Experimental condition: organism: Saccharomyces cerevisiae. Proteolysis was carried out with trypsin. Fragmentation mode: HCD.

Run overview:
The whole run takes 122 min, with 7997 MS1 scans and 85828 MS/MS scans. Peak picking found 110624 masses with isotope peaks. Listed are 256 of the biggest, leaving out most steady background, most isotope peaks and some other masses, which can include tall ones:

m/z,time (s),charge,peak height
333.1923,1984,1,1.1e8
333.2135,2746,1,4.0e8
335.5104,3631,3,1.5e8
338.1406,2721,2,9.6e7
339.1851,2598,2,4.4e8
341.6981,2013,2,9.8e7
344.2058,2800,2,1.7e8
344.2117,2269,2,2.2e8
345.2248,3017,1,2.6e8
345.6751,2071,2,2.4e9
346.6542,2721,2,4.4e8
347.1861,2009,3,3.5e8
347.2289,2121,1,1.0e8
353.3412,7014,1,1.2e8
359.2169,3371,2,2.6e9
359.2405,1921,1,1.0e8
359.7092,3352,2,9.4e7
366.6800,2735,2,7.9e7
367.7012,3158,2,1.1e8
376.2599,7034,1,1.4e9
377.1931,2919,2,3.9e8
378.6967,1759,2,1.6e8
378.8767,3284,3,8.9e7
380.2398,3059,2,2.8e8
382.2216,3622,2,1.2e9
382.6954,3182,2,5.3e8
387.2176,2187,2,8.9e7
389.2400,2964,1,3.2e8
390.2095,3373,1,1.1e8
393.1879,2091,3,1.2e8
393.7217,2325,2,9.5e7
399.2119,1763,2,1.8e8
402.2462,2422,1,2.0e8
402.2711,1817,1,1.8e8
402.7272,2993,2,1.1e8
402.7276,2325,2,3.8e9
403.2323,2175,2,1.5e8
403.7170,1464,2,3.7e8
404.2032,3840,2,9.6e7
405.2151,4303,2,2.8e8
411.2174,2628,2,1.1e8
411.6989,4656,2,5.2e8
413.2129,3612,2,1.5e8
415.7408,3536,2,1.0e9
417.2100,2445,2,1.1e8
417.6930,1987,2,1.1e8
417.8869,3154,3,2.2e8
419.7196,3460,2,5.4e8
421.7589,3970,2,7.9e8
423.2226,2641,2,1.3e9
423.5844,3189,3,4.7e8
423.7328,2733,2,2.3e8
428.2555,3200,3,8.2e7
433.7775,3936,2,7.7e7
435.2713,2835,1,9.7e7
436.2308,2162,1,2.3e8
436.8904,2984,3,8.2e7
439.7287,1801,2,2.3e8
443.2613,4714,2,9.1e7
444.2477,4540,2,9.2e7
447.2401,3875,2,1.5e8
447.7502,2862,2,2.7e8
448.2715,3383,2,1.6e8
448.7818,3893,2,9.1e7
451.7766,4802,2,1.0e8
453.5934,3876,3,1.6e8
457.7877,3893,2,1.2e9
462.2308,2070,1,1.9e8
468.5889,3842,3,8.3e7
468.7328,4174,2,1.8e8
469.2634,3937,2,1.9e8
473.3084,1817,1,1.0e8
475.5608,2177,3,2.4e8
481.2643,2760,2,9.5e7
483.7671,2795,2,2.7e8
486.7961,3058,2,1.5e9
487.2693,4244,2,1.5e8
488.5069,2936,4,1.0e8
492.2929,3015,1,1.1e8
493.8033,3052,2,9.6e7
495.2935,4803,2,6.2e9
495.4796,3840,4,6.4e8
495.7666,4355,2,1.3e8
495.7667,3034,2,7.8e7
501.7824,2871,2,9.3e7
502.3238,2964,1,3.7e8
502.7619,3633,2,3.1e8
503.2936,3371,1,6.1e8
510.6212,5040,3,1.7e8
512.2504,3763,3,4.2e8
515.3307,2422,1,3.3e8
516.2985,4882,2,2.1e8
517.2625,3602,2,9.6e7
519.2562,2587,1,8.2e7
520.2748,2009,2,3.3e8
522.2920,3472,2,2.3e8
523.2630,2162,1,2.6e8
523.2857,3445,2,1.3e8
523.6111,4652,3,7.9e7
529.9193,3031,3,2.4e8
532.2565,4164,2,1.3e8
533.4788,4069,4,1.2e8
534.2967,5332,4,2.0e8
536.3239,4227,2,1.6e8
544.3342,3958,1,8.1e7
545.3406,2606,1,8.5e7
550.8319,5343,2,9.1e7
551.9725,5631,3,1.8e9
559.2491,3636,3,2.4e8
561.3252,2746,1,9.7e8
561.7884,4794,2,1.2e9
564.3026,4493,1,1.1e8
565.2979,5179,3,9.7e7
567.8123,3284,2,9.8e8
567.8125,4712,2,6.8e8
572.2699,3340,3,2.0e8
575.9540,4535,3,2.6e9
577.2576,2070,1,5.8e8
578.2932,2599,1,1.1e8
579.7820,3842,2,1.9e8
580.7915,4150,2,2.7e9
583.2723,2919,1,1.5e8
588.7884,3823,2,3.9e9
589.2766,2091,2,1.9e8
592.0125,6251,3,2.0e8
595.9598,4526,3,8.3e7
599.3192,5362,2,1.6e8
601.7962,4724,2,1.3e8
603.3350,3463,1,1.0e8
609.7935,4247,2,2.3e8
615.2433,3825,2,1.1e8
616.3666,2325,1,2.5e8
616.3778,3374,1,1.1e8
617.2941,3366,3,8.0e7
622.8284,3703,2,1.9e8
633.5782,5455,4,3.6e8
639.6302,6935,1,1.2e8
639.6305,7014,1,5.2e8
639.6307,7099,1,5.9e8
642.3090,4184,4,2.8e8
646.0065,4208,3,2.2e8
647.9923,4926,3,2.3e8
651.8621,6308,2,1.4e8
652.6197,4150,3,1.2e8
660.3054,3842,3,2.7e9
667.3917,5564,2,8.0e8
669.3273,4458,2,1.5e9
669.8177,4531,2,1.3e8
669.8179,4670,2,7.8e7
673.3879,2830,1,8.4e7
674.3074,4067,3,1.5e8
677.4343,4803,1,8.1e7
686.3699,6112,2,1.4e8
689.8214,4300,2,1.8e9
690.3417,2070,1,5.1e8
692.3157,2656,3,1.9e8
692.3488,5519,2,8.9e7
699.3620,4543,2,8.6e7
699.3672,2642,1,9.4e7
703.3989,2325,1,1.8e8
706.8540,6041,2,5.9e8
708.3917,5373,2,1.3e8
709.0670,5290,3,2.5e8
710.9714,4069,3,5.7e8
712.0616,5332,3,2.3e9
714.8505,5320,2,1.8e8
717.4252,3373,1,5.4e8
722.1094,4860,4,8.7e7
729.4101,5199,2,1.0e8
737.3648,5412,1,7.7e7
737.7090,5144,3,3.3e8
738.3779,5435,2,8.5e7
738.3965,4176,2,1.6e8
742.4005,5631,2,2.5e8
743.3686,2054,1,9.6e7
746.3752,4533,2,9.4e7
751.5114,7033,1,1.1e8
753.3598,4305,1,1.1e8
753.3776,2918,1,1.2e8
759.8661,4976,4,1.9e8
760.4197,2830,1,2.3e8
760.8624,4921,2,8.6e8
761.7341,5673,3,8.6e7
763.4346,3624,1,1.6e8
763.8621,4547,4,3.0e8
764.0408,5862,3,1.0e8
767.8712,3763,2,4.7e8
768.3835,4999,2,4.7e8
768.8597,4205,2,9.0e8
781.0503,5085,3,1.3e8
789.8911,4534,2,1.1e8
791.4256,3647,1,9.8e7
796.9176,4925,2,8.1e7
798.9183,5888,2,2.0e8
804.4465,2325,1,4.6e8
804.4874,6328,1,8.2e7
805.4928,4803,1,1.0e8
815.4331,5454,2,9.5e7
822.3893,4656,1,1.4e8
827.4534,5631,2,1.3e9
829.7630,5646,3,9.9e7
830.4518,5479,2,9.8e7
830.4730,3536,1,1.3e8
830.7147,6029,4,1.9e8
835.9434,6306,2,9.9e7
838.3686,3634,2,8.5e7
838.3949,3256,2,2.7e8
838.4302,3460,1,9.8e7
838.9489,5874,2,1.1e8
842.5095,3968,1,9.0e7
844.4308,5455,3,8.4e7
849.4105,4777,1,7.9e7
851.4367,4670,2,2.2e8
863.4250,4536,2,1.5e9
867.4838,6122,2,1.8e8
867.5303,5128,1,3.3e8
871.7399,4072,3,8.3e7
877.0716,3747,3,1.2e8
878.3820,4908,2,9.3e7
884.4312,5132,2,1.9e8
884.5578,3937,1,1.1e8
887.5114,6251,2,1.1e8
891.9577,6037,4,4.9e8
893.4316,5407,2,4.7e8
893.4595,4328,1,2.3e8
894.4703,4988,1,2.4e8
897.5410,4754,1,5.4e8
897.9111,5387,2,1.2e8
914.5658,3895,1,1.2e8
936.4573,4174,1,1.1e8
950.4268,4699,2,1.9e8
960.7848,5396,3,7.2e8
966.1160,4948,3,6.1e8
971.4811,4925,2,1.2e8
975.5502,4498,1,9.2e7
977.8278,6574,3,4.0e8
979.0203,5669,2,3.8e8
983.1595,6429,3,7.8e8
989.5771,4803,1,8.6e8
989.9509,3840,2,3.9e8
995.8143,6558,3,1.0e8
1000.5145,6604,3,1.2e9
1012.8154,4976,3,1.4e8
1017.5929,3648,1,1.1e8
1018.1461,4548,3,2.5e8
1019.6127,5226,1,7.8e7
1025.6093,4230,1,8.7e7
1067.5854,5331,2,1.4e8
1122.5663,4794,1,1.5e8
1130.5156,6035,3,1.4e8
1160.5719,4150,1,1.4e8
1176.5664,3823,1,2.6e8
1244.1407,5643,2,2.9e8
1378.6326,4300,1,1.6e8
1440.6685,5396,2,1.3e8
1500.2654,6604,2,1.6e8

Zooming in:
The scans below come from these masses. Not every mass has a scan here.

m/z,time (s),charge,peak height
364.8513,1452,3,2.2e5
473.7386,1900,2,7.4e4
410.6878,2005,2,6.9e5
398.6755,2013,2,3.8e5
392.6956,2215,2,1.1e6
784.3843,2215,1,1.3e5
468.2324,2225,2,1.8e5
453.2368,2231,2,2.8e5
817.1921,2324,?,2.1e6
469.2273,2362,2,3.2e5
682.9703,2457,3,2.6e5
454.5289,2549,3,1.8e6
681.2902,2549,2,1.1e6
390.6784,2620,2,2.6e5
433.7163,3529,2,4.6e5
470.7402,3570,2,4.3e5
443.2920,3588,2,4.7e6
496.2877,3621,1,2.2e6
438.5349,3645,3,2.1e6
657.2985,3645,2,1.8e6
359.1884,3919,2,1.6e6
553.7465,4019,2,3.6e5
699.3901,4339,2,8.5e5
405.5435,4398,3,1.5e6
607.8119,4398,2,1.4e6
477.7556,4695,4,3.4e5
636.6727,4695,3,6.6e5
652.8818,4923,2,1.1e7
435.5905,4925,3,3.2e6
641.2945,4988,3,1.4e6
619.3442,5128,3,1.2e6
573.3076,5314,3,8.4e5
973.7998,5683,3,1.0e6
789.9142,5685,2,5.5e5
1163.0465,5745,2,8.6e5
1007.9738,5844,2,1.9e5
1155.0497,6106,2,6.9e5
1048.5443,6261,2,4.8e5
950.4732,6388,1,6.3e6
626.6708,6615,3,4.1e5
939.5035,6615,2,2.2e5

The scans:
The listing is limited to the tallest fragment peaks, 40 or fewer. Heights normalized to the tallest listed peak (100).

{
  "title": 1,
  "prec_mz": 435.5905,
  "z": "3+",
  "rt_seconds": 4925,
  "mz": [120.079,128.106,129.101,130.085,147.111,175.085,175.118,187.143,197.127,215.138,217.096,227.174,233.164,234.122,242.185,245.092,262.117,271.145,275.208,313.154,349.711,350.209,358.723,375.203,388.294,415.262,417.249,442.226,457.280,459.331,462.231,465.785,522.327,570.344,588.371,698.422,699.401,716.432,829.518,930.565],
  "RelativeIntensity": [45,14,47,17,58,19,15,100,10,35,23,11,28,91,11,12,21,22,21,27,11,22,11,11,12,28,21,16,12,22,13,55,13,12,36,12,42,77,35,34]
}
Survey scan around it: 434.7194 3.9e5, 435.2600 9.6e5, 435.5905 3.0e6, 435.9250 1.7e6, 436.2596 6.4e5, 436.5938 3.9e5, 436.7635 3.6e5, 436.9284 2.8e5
Interpreted peaks: 147.11 y1 +K, 275.21 y2 +K, 388.29 y3 +L, 459.33 y4 +A, 588.37 y5 +E, 716.43 y6 +Q, 358.72 y6²⁺, 829.52 y7 +I, 415.26 y7²⁺, 930.57 y8 +T, 465.79 y8²⁺, 522.33 y9²⁺ +I, 262.12 b2 +NF, 375.20 b3 +I, 129.10 y1-H2O, 130.09 y1-NH3, 698.42 y6-H2O, 699.40 y6-NH3, 349.71 y6-H2O²⁺, 350.21 y6-NH3²⁺, 245.09 b2-NH3, 234.12 a2, 187.14 internal-IT-CO, 197.13 internal-IT-H2O, 215.14 internal-IT, 242.19 internal-LK, 120.08 imm. F
Shortlist:
1. NFITIQEALKK | 0.99

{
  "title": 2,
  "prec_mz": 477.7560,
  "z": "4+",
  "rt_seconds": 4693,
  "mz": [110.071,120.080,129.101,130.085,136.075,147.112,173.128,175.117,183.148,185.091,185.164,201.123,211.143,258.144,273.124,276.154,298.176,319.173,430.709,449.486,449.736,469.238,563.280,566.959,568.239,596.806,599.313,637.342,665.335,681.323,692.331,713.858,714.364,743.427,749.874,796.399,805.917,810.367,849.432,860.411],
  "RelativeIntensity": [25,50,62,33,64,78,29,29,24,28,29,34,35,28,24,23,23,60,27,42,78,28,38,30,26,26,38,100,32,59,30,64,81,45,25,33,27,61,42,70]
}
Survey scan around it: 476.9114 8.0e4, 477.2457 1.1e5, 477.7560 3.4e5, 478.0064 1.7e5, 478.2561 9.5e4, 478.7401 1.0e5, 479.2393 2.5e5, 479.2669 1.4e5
Interpreted peaks: 147.11 y1 +K, 563.28 y5, 860.41 y8 +PAE, 430.71 y8²⁺, 596.81 y11²⁺ +FGK, 665.34 y12²⁺ +H, 713.86 y13²⁺ +P, 805.92 y15²⁺ +LA, 849.43 y16²⁺ +S, 449.49 y17⁴⁺ +P, 211.14 b2 +IP, 298.18 b3 +S, 129.10 y1-H2O, 130.09 y1-NH3, 183.15 a2, 110.07 imm. H, 120.08 imm. F, 449.74 y17⁴⁺ isotope, 714.36 y13²⁺ isotope
Shortlist:
1. IPSLAPHFGKPAEGPFDK | 0.99

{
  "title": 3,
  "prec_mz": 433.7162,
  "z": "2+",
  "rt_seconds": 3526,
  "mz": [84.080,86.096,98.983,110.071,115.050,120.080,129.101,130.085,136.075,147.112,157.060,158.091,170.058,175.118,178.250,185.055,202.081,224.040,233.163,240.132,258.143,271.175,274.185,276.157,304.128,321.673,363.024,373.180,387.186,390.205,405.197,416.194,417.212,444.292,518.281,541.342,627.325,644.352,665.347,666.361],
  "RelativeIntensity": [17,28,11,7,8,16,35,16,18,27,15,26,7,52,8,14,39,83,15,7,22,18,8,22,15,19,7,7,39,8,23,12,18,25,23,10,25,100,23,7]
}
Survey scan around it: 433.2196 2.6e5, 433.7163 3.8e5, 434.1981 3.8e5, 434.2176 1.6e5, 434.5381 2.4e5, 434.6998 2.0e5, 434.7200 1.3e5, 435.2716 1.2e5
Interpreted peaks: 147.11 y1 +K, 276.16 y2 +E, 405.20 y3 +E, 518.28 y4 +I, 665.35 y5 +F, 390.21 y6²⁺ +N, 202.08 b2 +SN, 129.10 y1-H2O, 130.09 y1-NH3, 258.14 y2-H2O, 387.19 y3-H2O, 185.06 b2-NH3, 84.08 imm. K-NH3, 86.10 imm. L/I, 120.08 imm. F
Shortlist:
1. SNFIEEK | 0.99

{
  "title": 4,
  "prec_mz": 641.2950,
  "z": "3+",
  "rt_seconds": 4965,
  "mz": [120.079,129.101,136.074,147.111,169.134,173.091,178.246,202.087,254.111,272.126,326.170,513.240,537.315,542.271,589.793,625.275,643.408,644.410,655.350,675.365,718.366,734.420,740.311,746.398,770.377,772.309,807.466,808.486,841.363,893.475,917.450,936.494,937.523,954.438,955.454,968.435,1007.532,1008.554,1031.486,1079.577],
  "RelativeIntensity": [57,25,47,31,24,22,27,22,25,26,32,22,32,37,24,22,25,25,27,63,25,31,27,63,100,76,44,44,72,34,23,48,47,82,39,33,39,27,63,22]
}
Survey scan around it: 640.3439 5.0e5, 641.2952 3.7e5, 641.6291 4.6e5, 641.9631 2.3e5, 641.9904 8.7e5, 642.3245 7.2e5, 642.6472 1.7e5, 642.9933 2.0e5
Interpreted peaks: 147.11 y1 +K, 625.28 y5, 740.31 y6 +D, 841.36 y7 +T, 954.44 y8 +L, 772.31 b6, 968.44 b8 +PV, 129.10 y1-H2O, 120.08 imm. F, 136.07 imm. Y
Shortlist:
1. DKYDSYPVLTDDDTFK | 0.90

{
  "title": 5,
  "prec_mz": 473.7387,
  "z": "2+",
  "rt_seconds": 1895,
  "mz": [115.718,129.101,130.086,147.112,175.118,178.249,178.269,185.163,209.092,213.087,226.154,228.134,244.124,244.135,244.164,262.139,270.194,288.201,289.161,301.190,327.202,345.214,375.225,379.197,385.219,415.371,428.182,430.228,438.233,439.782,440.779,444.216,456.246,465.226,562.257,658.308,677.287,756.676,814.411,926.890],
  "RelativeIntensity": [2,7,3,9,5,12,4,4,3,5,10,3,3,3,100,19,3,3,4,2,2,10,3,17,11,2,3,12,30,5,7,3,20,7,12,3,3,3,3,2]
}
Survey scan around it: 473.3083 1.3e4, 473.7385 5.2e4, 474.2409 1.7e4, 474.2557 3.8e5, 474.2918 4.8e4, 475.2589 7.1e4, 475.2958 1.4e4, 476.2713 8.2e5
Interpreted peaks: 175.12 y1 +R, 289.16 y2 +N, 562.26 y5 +GSE, 677.29 y6 +N[Deamidated], 270.19 b2 +RL, 385.22 b3 +N[Deamidated], 658.31 b6 +GSE, 465.23 precursor-NH3²⁺
Shortlist:
1. RLN[Deamidated]GSENR | 0.50

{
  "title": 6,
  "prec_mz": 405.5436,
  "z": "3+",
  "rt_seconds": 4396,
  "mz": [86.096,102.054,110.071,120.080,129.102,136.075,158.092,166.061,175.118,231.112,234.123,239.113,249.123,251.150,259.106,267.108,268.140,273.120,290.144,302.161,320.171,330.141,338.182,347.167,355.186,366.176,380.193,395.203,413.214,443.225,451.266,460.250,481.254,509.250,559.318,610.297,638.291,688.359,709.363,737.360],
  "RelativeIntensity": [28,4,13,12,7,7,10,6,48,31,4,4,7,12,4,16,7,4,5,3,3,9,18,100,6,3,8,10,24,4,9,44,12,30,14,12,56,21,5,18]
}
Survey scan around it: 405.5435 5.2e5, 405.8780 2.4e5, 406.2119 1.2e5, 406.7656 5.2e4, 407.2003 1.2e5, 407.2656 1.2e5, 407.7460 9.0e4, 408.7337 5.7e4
Interpreted peaks: 175.12 y1 +R, 290.14 y2 +D, 347.17 y3 +G, 460.25 y4 +I, 559.32 y5 +V, 688.36 y6 +E, 413.21 y7²⁺ +H, 158.09 y1-NH3, 273.12 y2-NH3, 330.14 y3-NH3, 443.23 y4-NH3, 259.11 b2-H2O, 509.25 b4-H2O, 638.29 b5-H2O, 737.36 b6-H2O, 102.05 a1, 249.12 a2, 239.11 internal-HE-CO, 251.15 internal-IH, 267.11 internal-HE, 366.18 internal-HEV, 380.19 internal-IHE, 86.10 imm. L/I, 110.07 imm. H, 120.08 imm. F
Shortlist:
1. EFIHEVIGDR | 0.99

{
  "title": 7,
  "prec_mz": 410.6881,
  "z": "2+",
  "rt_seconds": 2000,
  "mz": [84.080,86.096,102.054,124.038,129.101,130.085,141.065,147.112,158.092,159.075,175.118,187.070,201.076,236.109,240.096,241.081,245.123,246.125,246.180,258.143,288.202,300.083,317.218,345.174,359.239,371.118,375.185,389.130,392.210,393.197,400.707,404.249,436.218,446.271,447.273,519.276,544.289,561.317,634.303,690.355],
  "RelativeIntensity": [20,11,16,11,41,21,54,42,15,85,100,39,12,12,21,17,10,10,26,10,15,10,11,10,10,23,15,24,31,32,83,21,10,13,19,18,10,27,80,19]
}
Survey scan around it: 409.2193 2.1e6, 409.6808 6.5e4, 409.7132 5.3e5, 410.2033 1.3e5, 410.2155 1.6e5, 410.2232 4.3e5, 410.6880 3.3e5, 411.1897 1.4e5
Interpreted peaks: 147.11 y1 +K, 246.18 y2 +V, 317.22 y3 +A, 404.25 y4 +S, 519.28 y5 +D, 634.30 y6 +D, 187.07 b2 +GE, 129.10 y1-H2O, 130.09 y1-NH3, 159.08 a2, 258.14 internal-SAV, 389.13 internal-DDSA, 84.08 imm. K-NH3, 102.05 imm. E
Shortlist:
1. GEDDSAVK | 0.99

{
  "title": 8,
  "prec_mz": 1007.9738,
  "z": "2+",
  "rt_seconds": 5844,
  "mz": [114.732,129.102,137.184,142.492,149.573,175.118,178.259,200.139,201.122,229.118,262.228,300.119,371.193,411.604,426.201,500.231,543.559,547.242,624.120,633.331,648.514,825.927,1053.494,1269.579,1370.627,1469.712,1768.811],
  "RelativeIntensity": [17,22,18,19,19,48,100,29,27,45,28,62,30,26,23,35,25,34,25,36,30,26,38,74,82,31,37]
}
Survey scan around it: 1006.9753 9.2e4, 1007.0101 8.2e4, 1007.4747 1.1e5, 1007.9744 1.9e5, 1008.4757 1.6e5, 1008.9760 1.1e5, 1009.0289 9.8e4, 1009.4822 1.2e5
Interpreted peaks: 175.12 y1 +R, 633.33 y5, 1053.49 y9, 1269.58 y11 +SE, 1370.63 y12 +T, 1469.71 y13 +V, 1768.81 y16 +PSD, 300.12 internal-PSD
Shortlist:
1. FVPSDVTSEGDTFPFVDR | 0.90

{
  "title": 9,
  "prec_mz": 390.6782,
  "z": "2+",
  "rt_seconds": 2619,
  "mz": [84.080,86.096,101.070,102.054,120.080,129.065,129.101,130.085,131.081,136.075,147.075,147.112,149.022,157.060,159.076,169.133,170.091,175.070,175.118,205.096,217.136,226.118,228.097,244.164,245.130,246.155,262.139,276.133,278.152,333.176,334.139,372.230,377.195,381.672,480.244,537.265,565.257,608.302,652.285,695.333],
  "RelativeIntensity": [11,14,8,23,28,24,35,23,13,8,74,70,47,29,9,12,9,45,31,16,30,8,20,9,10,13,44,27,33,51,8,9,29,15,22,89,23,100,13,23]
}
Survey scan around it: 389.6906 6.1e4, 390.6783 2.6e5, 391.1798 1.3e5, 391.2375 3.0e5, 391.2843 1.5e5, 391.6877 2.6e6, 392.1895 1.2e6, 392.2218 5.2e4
Interpreted peaks: 175.12 y1 +R, 246.16 y2 +A, 377.20 y3 +M, 565.26 y5 +GM, 652.29 y6 +S, 101.07 a1, 381.67 precursor-H2O²⁺
Shortlist:
1. QSGMMAR | 0.90

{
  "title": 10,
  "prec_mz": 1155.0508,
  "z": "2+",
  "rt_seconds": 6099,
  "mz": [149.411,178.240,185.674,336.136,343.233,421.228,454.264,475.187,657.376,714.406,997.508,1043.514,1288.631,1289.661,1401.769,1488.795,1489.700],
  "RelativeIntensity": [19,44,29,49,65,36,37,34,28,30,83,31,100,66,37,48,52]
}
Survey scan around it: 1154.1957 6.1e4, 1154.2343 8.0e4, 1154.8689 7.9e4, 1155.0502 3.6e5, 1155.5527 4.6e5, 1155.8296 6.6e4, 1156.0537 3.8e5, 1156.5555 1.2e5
Interpreted peaks: 343.23 y3 +PVK, 657.38 y5 +WQ, 997.51 y9, 1288.63 y11 +YQ, 336.14 b3 +MFG, 454.26 y4-NH3
Shortlist:
1. MFGLENESIYQGPEGWQPVK | 0.90

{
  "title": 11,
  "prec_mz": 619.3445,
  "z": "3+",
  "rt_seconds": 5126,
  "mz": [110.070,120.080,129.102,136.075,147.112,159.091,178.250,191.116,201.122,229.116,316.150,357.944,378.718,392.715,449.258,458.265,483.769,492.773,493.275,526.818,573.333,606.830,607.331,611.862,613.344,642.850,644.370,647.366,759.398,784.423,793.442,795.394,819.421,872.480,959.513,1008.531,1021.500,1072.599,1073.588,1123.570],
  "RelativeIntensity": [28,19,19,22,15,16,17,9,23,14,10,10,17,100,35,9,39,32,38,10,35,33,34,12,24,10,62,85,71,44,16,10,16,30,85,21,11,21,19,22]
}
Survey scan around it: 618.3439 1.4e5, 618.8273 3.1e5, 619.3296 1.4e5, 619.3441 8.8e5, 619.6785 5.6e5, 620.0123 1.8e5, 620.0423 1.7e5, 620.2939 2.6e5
Interpreted peaks: 573.33 y5, 644.37 y6 +A, 759.40 y7 +D, 872.48 y8 +I, 959.51 y9 +S, 1072.60 y10 +L, 647.37 b5, 784.42 b6 +H, 392.72 b6²⁺, 449.26 b7²⁺ +L, 492.77 b8²⁺ +S, 606.83 b10²⁺ +ID, 483.77 b8-H2O²⁺, 613.34 precursor-H2O³⁺, 201.12 internal-LS, 229.12 internal-ID, 316.15 internal-SID, 110.07 imm. H, 120.08 imm. F, 493.28 b8²⁺ isotope, 607.33 b10²⁺ isotope
Shortlist:
1. RPFFVHLSIDAPVTTR | 0.90

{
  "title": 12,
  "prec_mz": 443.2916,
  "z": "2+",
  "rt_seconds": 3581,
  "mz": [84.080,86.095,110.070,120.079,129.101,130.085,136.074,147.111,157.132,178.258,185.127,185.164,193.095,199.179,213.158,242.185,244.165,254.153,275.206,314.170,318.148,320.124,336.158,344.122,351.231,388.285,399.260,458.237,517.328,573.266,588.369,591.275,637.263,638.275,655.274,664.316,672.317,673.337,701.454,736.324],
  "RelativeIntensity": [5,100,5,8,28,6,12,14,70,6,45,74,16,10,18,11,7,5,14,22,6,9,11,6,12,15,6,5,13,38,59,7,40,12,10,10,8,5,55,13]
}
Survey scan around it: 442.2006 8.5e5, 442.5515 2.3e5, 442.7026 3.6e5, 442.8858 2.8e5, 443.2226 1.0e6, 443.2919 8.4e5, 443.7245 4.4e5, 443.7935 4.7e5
Interpreted peaks: 147.11 y1 +K, 275.21 y2 +K, 388.29 y3 +I, 517.33 y4 +E, 588.37 y5 +A, 701.45 y6 +I, 351.23 y6²⁺, 185.13 b2 +AL, 129.10 y1-H2O, 130.09 y1-NH3, 399.26 y7-NH3²⁺, 157.13 a2, 242.19 internal-IK, 314.17 internal-IAE, 84.08 imm. K-NH3, 86.10 imm. L/I
Shortlist:
1. ALIAEIKK | 0.50
2. ALLAEIKK | 0.50
The I/L forms fit the peaks equally well.

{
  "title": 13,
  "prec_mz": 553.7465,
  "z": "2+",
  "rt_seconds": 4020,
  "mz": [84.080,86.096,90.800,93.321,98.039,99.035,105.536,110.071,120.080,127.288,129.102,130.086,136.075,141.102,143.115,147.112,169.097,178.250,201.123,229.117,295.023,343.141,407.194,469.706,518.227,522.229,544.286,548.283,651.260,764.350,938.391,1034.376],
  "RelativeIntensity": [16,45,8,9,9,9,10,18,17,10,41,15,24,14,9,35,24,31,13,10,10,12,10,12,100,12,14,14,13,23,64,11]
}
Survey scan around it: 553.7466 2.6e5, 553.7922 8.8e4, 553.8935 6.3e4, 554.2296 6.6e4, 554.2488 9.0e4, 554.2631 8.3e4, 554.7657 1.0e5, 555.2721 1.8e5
Interpreted peaks: 147.11 y1 +K, 407.19 y3 +ME, 522.23 y4 +D, 651.26 y5 +E, 764.35 y6 +L, 938.39 y7 +C[+71.0371], 469.71 y7²⁺, 518.23 y8²⁺ +P, 169.10 b2 +AP, 343.14 b3 +C[+71.0371], 129.10 y1-H2O, 130.09 y1-NH3, 141.10 a2, 84.08 imm. K-NH3, 86.10 imm. L/I
Shortlist:
1. APC[+71.0371]LEDMEK | 0.90

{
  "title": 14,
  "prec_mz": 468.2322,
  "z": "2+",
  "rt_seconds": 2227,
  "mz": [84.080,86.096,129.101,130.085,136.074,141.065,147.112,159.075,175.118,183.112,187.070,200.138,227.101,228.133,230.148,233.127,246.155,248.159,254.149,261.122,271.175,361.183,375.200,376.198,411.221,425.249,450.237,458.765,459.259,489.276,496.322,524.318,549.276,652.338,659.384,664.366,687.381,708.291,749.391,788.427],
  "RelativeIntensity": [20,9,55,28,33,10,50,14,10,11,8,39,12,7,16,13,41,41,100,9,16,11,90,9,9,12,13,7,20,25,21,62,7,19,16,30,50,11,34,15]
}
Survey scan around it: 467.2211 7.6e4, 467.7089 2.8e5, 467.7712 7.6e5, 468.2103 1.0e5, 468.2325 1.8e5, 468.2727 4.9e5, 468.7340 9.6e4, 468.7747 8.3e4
Interpreted peaks: 175.12 y1 +R, 246.16 y2 +A, 361.18 y3 +D, 489.28 y4 +K, 652.34 y5 +Y, 749.39 y6 +P, 375.20 y6²⁺, 187.07 b2 +GE, 159.08 a2, 84.08 imm. K-NH3, 136.07 imm. Y
Shortlist:
1. GEPYKDAR | 0.99

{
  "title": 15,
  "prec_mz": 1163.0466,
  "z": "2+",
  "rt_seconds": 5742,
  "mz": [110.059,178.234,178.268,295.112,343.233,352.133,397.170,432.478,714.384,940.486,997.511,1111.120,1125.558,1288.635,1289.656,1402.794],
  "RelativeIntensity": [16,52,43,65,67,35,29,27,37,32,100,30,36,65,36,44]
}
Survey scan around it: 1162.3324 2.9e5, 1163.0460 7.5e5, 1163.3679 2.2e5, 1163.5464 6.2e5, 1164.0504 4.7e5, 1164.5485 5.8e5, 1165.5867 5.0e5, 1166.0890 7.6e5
Compared with scan 10, the neutral mass is about 15.99 Da heavier. Recurring here: scan 10's y3, y9 and y11. Shifted by that mass: scan 10's b3 to 352.13.
Interpreted peaks: 343.23 y3 +PVK, 714.38 y6 +GWQ, 940.49 y8 +PE, 997.51 y9 +G, 1125.56 y10 +Q, 1288.64 y11 +Y, 295.11 b2 +M[Oxidation]F, 352.13 b3 +G
Shortlist:
1. M[Oxidation]FGLENESIYQGPEGWQPVK | 0.90

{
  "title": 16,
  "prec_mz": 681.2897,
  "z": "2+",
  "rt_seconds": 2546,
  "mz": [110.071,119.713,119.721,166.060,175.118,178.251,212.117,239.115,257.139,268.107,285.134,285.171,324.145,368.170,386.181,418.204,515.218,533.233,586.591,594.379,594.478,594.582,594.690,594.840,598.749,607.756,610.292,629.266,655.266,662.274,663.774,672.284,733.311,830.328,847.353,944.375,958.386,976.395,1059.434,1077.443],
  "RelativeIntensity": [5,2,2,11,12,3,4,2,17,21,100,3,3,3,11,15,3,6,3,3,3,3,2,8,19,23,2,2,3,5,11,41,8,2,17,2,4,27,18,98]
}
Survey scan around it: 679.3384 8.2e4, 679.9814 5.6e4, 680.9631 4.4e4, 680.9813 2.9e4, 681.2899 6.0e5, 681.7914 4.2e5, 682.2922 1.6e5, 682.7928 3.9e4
Interpreted peaks: 175.12 y1 +R, 418.20 y3 +QD, 533.23 y4 +D, 662.27 y5 +E, 733.31 y6 +A, 847.35 y7 +N, 976.40 y8 +E, 1077.44 y9 +T, 607.76 y10²⁺ +H, 285.13 b2 +FH, 386.18 b3 +T, 515.22 b4 +E, 629.27 b5 +N, 944.38 b8 +AED, 830.33 y7-NH3, 958.39 y8-H2O, 1059.43 y9-H2O, 598.75 y10-H2O²⁺, 368.17 b3-H2O, 257.14 a2, 672.28 precursor-H2O²⁺, 239.12 internal-HT, 110.07 imm. H
Shortlist:
1. FHTENAEDQDR | 0.99

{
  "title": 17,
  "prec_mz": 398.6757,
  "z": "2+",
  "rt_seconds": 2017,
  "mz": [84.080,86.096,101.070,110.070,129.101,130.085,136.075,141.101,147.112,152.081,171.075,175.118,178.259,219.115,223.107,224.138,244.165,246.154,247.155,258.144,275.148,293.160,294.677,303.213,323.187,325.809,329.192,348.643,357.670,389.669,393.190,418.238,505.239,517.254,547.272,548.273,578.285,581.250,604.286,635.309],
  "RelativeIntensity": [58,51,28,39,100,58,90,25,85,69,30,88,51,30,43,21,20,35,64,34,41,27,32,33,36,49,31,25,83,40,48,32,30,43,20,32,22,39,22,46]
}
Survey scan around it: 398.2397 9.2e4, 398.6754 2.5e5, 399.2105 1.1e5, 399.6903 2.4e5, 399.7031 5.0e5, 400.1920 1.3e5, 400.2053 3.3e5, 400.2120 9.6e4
Against scan 9, the neutral mass is about 16.00 Da heavier. Recurring here: that scan's y1 and y2. Shifted by that mass: that scan's y3 to 393.19, y5 to 581.25.
Interpreted peaks: 175.12 y1 +R, 246.15 y2 +A, 393.19 y3 +M[Oxidation], 581.25 y5 +GM, 329.19 y3-CH4SO, 517.25 y5-CH4SO, 604.29 y6-CH4SO, 101.07 a1, 389.67 precursor-H2O²⁺
Shortlist:
1. QSGMM[Oxidation]AR | 0.90
2. QSGM[Oxidation]MAR | 0.05
Too few site-determining ions to place the modification firmly.

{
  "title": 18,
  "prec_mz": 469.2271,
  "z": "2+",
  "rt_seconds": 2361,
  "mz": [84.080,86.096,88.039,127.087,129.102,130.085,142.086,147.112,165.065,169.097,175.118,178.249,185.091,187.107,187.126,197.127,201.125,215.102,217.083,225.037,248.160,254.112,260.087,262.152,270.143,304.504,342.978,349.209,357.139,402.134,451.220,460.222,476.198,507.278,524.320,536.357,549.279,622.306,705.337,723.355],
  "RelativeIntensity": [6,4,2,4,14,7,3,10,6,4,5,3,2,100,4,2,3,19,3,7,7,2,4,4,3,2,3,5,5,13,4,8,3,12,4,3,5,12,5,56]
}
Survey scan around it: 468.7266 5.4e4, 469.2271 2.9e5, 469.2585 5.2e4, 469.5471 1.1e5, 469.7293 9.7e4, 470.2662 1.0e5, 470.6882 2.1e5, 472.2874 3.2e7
Interpreted peaks: 147.11 y1 +K, 248.16 y2 +T, 349.21 y3 +T, 507.28 y5 +SA, 622.31 y6 +D, 723.36 y7 +T, 215.10 b2 +DV, 129.10 y1-H2O, 130.09 y1-NH3, 705.34 y7-H2O, 88.04 a1, 187.11 a2, 460.22 precursor-H2O²⁺, 201.13 internal-VT, 217.08 internal-TD, 84.08 imm. K-NH3
Shortlist:
1. DVTDSATTK | 0.99

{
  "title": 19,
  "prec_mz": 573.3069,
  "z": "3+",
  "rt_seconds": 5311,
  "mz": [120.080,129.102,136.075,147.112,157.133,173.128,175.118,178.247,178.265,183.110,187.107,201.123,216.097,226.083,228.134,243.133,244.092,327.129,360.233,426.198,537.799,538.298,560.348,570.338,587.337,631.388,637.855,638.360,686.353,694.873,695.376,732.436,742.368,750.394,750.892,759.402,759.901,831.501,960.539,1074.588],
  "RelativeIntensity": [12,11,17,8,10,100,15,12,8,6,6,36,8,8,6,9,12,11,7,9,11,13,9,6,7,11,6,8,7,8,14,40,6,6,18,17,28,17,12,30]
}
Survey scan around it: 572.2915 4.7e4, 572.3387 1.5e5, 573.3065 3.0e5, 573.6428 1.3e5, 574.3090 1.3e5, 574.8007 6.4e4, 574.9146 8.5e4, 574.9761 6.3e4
Interpreted peaks: 175.12 y1 +R, 360.23 y3 +GK, 560.35 y5 +SI, 631.39 y6 +A, 732.44 y7 +T, 831.50 y8 +V, 960.54 y9 +E, 1074.59 y10 +N, 537.80 y10²⁺, 587.34 y11²⁺ +V, 637.86 y12²⁺ +T, 694.87 y13²⁺ +N, 759.40 y14²⁺ +E, 201.12 b2 +SL, 686.35 y13-NH3²⁺, 750.39 y14-H2O²⁺, 750.89 y14-NH3²⁺, 183.11 b2-H2O, 426.20 b4-H2O, 173.13 a2, 216.10 internal-NT, 226.08 internal-EN-H2O, 243.13 internal-LE, 244.09 internal-EN, 538.30 y10²⁺ isotope, 638.36 y12²⁺ isotope, 695.38 y13²⁺ isotope, 759.90 y14²⁺ isotope
Shortlist:
1. SLENTVNEVTASIGKR | 0.99

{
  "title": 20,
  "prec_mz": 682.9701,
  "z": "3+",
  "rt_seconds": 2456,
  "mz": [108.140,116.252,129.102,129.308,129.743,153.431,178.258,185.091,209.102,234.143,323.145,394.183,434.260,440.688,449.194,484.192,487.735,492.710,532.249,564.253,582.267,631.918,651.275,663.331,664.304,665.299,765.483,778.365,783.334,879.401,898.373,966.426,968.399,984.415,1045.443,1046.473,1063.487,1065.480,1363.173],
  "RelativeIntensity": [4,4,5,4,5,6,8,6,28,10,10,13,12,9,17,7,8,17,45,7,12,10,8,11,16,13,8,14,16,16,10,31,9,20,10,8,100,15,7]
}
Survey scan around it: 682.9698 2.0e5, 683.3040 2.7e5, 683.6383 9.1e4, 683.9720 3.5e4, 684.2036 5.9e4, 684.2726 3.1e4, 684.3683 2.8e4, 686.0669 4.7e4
Interpreted peaks: 234.14 y2 +SK, 434.26 y4 +SI, 663.33 y6 +ND, 778.37 y7 +D, 879.40 y8 +T, 966.43 y9 +S, 1063.49 y10 +P, 532.25 y10²⁺, 209.10 b2 +AH, 323.15 b3 +N, 394.18 b4 +A, 582.27 b6 +ST, 783.33 b8 +SN, 449.19 b9²⁺ +N, 984.42 b10 +S, 492.71 b10²⁺, 129.10 y1-H2O, 1046.47 y10-NH3, 564.25 b6-H2O, 651.28 b7-H2O, 440.69 b9-NH3²⁺, 484.19 b10-NH3²⁺, 898.37 b18-H2O²⁺, 185.09 internal-SP
Shortlist:
1. AHNASTSNNSPSTDNDSISK | 0.75

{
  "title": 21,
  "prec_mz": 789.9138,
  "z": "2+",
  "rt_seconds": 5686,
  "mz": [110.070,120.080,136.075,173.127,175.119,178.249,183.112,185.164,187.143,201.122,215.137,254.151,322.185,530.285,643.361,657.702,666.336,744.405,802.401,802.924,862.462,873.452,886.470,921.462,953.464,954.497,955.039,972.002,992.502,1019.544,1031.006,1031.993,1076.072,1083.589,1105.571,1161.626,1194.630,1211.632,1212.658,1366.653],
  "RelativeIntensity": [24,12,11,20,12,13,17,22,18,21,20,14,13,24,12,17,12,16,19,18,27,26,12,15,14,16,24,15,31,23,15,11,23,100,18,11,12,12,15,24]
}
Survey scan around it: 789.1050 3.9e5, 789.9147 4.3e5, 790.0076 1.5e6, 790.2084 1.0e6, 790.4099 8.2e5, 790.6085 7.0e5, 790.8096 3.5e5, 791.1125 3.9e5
Interpreted peaks: 921.46 y7, 992.50 y8 +A, 1105.57 y9 +L, 1366.65 y11 +SC[+71.0371], 185.16 a2, 120.08 imm. F
Shortlist:
1. VISC[+71.0371]LAELQQFEK | 0.90

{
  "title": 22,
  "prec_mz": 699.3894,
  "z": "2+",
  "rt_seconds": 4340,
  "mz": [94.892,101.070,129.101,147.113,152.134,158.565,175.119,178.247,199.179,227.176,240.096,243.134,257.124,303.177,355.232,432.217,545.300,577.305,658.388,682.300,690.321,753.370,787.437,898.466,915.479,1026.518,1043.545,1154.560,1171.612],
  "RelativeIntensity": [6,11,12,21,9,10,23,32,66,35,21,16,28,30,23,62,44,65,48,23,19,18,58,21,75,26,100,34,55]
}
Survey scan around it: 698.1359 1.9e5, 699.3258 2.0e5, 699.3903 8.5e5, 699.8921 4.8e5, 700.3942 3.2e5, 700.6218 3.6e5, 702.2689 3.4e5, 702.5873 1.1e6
Interpreted peaks: 175.12 y1 +R, 303.18 y2 +Q, 432.22 y3 +E, 545.30 y4 +I, 658.39 y5 +L, 787.44 y6 +E, 915.48 y7 +Q, 1043.55 y8 +Q, 1171.61 y9 +Q, 227.18 b2 +LL, 355.23 b3 +Q, 898.47 y7-NH3, 1026.52 y8-NH3, 1154.56 y9-NH3, 577.31 y9-H2O²⁺, 199.18 a2, 243.13 internal-EL, 257.12 internal-QQ, 101.07 imm. Q
Shortlist:
1. LLQQQELIEQR | 0.99

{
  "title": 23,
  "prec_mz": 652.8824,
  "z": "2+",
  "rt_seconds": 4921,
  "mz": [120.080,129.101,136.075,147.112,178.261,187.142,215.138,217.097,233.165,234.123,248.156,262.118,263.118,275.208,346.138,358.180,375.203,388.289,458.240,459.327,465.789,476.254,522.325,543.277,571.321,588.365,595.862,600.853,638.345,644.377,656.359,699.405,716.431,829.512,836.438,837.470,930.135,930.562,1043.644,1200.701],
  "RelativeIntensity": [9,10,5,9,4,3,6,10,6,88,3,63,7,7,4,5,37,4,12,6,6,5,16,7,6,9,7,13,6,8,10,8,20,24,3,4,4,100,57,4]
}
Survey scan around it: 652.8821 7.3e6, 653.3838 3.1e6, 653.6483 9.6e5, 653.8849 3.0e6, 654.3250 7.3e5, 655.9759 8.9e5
Same neutral mass as scan 1, in a different charge state and at about the same time. The peaks in common include that scan's y3, y4, y5, y6, y7, y8, y8²⁺ and y9²⁺.
Interpreted peaks: 147.11 y1 +K, 275.21 y2 +K, 388.29 y3 +L, 459.33 y4 +A, 588.37 y5 +E, 716.43 y6 +Q, 829.51 y7 +I, 930.56 y8 +T, 465.79 y8²⁺, 1043.64 y9 +I, 522.33 y9²⁺, 595.86 y10²⁺ +F, 262.12 b2 +NF, 375.20 b3 +I, 476.25 b4 +T, 129.10 y1-H2O, 699.41 y6-NH3, 358.18 b3-NH3, 458.24 b4-H2O, 571.32 b5-H2O, 234.12 a2, 644.38 precursor-NH3²⁺, 187.14 internal-IT-CO, 215.14 internal-IT, 120.08 imm. F
Shortlist:
1. NFITIQEALKK | 0.99

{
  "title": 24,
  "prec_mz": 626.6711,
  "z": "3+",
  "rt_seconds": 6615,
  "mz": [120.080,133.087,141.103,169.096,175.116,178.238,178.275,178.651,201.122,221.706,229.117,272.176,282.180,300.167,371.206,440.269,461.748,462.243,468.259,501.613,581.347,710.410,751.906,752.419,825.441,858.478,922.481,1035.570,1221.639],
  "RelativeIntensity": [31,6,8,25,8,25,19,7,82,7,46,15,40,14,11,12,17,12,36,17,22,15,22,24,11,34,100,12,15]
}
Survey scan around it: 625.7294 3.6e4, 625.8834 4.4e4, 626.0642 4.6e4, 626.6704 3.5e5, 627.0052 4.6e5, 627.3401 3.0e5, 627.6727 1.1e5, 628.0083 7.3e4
Interpreted peaks: 175.12 y1 +R, 710.41 y5, 825.44 y6 +D, 922.48 y7 +P, 461.75 y7²⁺, 1035.57 y8 +I, 1221.64 y9 +W, 751.91 y12²⁺ +PAL, 501.61 y12³⁺, 229.12 b2 +DL, 858.48 y7-CH4SO, 201.12 a2, 141.10 internal-PA-CO, 169.10 internal-PA, 282.18 internal-PAL, 371.21 internal-ALW, 468.26 internal-PALW, 581.35 internal-PALWI, 120.08 imm. F
Shortlist:
1. DLFPALWIPDLFM[Oxidation]KR | 0.99

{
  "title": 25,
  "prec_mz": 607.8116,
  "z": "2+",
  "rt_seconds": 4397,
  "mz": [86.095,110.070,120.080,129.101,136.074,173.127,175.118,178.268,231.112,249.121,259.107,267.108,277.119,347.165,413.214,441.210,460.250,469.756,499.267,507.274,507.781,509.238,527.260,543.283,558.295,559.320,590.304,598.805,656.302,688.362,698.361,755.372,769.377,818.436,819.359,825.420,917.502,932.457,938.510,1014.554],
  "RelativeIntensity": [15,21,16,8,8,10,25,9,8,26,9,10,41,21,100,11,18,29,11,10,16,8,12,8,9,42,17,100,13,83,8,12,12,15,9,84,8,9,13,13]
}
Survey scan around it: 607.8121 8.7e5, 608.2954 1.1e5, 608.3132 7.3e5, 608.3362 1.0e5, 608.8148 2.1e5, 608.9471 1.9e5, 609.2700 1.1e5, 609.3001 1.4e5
Same neutral mass as scan 6, in a different charge state and at about the same time. The peaks in common include that scan's y1, y3, y4, y5, y6 and y7²⁺.
Interpreted peaks: 175.12 y1 +R, 347.17 y3 +GD, 460.25 y4 +I, 559.32 y5 +V, 688.36 y6 +E, 825.42 y7 +H, 413.21 y7²⁺, 938.51 y8 +I, 469.76 y8²⁺, 277.12 b2 +EF, 527.26 b4 +IH, 656.30 b5 +E, 755.37 b6 +V, 259.11 b2-H2O, 249.12 a2, 499.27 a4, 598.81 precursor-H2O²⁺, 267.11 internal-HE, 86.10 imm. L/I, 110.07 imm. H, 120.08 imm. F
Shortlist:
1. EFIHEVIGDR | 0.99

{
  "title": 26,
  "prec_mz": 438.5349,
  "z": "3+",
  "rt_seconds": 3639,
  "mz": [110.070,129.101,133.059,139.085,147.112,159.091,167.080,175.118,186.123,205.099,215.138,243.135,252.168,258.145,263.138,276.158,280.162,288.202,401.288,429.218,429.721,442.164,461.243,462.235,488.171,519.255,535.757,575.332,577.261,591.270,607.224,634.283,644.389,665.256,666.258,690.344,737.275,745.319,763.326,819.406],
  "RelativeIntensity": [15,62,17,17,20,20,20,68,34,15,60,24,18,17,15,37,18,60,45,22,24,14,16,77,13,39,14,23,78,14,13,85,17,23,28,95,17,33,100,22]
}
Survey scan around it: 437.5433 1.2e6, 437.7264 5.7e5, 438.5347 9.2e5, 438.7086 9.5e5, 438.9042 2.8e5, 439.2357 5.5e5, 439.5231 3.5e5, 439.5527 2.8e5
Interpreted peaks: 175.12 y1 +R, 288.20 y2 +L, 401.29 y3 +L, 575.33 y4 +C[+71.0371], 819.41 y6 +ED, 535.76 y8²⁺ +NH, 591.27 y9-NH3²⁺, 110.07 imm. H
Shortlist:
1. DQNHEDC[+71.0371]LLR | 0.90

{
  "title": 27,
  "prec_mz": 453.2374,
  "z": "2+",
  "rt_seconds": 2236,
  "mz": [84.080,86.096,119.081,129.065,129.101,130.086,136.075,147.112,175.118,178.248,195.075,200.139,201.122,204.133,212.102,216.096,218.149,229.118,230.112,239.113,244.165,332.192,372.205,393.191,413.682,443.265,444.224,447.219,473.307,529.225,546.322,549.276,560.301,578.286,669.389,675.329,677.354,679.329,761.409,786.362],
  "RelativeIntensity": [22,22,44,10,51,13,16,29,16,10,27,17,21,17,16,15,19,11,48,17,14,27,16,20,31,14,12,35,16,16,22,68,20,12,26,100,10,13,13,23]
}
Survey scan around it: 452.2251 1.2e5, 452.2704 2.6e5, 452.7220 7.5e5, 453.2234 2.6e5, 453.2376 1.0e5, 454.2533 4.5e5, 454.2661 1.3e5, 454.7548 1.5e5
Interpreted peaks: 147.11 y1 +K, 204.13 y2 +G, 546.32 y5 +TQL, 761.41 y7 +SQ, 129.10 y1-H2O, 130.09 y1-NH3, 372.21 y7-H2O²⁺, 444.22 precursor-H2O²⁺, 84.08 imm. K-NH3, 86.10 imm. L/I
Shortlist:
1. GSSQTQLGK | 0.90

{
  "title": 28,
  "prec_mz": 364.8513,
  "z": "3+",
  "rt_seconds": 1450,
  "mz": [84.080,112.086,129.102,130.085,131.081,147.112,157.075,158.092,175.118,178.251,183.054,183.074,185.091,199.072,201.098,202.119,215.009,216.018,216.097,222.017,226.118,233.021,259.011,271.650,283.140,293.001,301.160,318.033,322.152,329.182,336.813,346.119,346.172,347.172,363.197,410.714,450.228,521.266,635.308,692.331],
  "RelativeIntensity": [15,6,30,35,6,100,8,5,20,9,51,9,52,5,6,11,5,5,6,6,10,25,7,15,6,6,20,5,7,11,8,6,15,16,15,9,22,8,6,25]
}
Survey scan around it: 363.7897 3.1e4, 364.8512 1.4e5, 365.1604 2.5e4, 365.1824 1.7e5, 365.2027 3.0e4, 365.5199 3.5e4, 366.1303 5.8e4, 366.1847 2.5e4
Interpreted peaks: 175.12 y1 +R, 363.20 y3 +TS, 450.23 y4 +S, 521.27 y5 +A, 635.31 y6 +N, 692.33 y7 +G, 410.71 y8²⁺ +K, 158.09 y1-NH3, 346.17 y3-NH3, 131.08 a2, 84.08 imm. K-NH3, 112.09 imm. R-NH3
Shortlist:
1. TGNKGNASTSR | 0.99

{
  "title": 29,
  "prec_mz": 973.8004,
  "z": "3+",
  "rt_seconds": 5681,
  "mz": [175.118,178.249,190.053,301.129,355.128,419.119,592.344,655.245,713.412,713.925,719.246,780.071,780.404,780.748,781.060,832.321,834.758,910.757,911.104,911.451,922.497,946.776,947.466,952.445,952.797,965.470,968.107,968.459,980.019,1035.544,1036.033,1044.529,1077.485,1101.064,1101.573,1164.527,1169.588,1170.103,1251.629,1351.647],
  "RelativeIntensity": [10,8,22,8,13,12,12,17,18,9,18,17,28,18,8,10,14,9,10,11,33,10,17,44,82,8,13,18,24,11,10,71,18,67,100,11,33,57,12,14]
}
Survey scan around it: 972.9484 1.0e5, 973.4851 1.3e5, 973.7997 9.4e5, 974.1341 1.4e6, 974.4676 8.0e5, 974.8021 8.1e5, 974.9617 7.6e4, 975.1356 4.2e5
Interpreted peaks: 175.12 y1 +R, 592.34 y10²⁺, 713.41 y12²⁺ +LE, 922.50 y16²⁺, 980.02 y17²⁺ +D, 1044.53 y18²⁺ +E, 1101.06 y19²⁺ +L, 1169.59 y20²⁺ +H, 190.05 b1 +[Acetyl]-M[Oxidation], 419.12 b3 +ND, 719.25 b5 +YH, 832.32 b6 +L, 1035.54 y18-H2O²⁺, 1036.03 y18-NH3²⁺, 655.25 b5-CH4SO, 968.11 precursor-NH3³⁺, 1101.57 y19²⁺ isotope
Shortlist:
1. [Acetyl]-M[Oxidation]NDYHLEDTTSELEALRLENAQLR | 0.90

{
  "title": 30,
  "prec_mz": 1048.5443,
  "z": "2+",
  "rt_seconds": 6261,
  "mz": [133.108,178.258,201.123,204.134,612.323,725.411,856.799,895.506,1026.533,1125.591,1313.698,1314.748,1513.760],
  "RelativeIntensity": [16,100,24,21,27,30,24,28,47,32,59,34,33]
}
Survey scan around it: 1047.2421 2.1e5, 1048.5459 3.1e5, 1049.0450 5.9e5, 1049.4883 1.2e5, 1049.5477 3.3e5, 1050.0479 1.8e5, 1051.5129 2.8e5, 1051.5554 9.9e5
Interpreted peaks: 612.32 y6, 725.41 y7 +L, 895.51 y9 +GI, 1026.53 y10 +M, 1313.70 y13 +STV, 201.12 internal-SL
Shortlist:
1. LPENESLSTVMGILGSGVHR | 0.90

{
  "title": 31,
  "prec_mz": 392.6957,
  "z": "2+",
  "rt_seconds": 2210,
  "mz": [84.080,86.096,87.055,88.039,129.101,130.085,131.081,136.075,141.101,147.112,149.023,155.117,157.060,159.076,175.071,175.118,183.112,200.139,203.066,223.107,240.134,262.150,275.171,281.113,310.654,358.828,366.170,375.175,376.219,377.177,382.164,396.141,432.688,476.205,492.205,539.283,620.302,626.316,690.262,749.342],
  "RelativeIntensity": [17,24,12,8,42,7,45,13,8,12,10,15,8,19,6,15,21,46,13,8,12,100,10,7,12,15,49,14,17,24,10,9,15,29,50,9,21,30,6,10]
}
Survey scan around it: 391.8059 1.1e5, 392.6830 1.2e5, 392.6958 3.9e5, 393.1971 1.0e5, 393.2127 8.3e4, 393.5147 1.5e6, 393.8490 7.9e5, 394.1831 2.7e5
Interpreted peaks: 147.11 y1 +K, 275.17 y3 +GA, 376.22 y4 +T, 539.28 y5 +Y, 626.32 y6 +S, 159.08 b2 +SA, 129.10 y1-H2O, 130.09 y1-NH3, 200.14 y2-H2O, 492.21 b5-H2O, 131.08 a2, 84.08 imm. K-NH3, 136.08 imm. Y
Shortlist:
1. SASYTGAK | 0.99

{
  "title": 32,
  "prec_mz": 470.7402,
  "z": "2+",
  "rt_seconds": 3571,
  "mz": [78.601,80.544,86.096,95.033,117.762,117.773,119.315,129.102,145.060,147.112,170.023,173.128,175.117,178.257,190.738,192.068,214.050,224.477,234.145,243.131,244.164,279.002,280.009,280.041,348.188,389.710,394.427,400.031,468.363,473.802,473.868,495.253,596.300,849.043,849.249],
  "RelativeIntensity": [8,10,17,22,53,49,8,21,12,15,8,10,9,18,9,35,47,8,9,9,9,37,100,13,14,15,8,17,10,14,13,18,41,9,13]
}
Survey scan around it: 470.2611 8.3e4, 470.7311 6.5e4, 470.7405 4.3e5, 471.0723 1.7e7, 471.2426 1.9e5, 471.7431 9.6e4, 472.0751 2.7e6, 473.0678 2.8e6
Interpreted peaks: 147.11 y1 +K, 234.15 y2 +S, 348.19 y3 +N, 495.25 y4 +F, 596.30 y5 +T, 145.06 b2 +SG, 129.10 y1-H2O, 389.71 y7-H2O²⁺, 86.10 imm. L/I
Shortlist:
1. SGSLTFNSK | 0.99

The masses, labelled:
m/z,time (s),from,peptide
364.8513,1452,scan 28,TGNKGNASTSR
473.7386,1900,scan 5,RLN[Deamidated]GSENR (only a guess)
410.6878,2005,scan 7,GEDDSAVK
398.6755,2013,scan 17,QSGMM[Oxidation]AR (site uncertain)
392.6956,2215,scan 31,SASYTGAK
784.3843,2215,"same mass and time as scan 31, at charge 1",SASYTGAK
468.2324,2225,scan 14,GEPYKDAR
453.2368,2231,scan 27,GSSQTQLGK
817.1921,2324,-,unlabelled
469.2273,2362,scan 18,DVTDSATTK
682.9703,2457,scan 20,AHNASTSNNSPSTDNDSISK (uncertain)
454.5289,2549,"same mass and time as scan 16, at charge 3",FHTENAEDQDR
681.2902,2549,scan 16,FHTENAEDQDR
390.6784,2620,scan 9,QSGMMAR
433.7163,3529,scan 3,SNFIEEK
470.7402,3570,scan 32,SGSLTFNSK
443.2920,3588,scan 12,ALIAEIKK (I or L uncertain)
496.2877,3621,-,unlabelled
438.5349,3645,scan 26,DQNHEDC[+71.0371]LLR
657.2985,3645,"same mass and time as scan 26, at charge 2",DQNHEDC[+71.0371]LLR
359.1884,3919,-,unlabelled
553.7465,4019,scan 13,APC[+71.0371]LEDMEK
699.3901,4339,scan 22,LLQQQELIEQR
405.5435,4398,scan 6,EFIHEVIGDR
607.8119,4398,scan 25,EFIHEVIGDR
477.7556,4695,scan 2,IPSLAPHFGKPAEGPFDK
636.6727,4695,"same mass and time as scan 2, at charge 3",IPSLAPHFGKPAEGPFDK
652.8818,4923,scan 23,NFITIQEALKK
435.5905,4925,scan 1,NFITIQEALKK
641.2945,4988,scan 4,DKYDSYPVLTDDDTFK
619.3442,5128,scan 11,RPFFVHLSIDAPVTTR
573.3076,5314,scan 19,SLENTVNEVTASIGKR
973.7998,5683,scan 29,[Acetyl]-M[Oxidation]NDYHLEDTTSELEALRLENAQLR
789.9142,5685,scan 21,VISC[+71.0371]LAELQQFEK
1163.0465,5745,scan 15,M[Oxidation]FGLENESIYQGPEGWQPVK
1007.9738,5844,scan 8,FVPSDVTSEGDTFPFVDR
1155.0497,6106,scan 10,MFGLENESIYQGPEGWQPVK
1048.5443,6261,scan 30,LPENESLSTVMGILGSGVHR
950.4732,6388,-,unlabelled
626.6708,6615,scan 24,DLFPALWIPDLFM[Oxidation]KR
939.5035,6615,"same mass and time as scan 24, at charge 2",DLFPALWIPDLFM[Oxidation]KR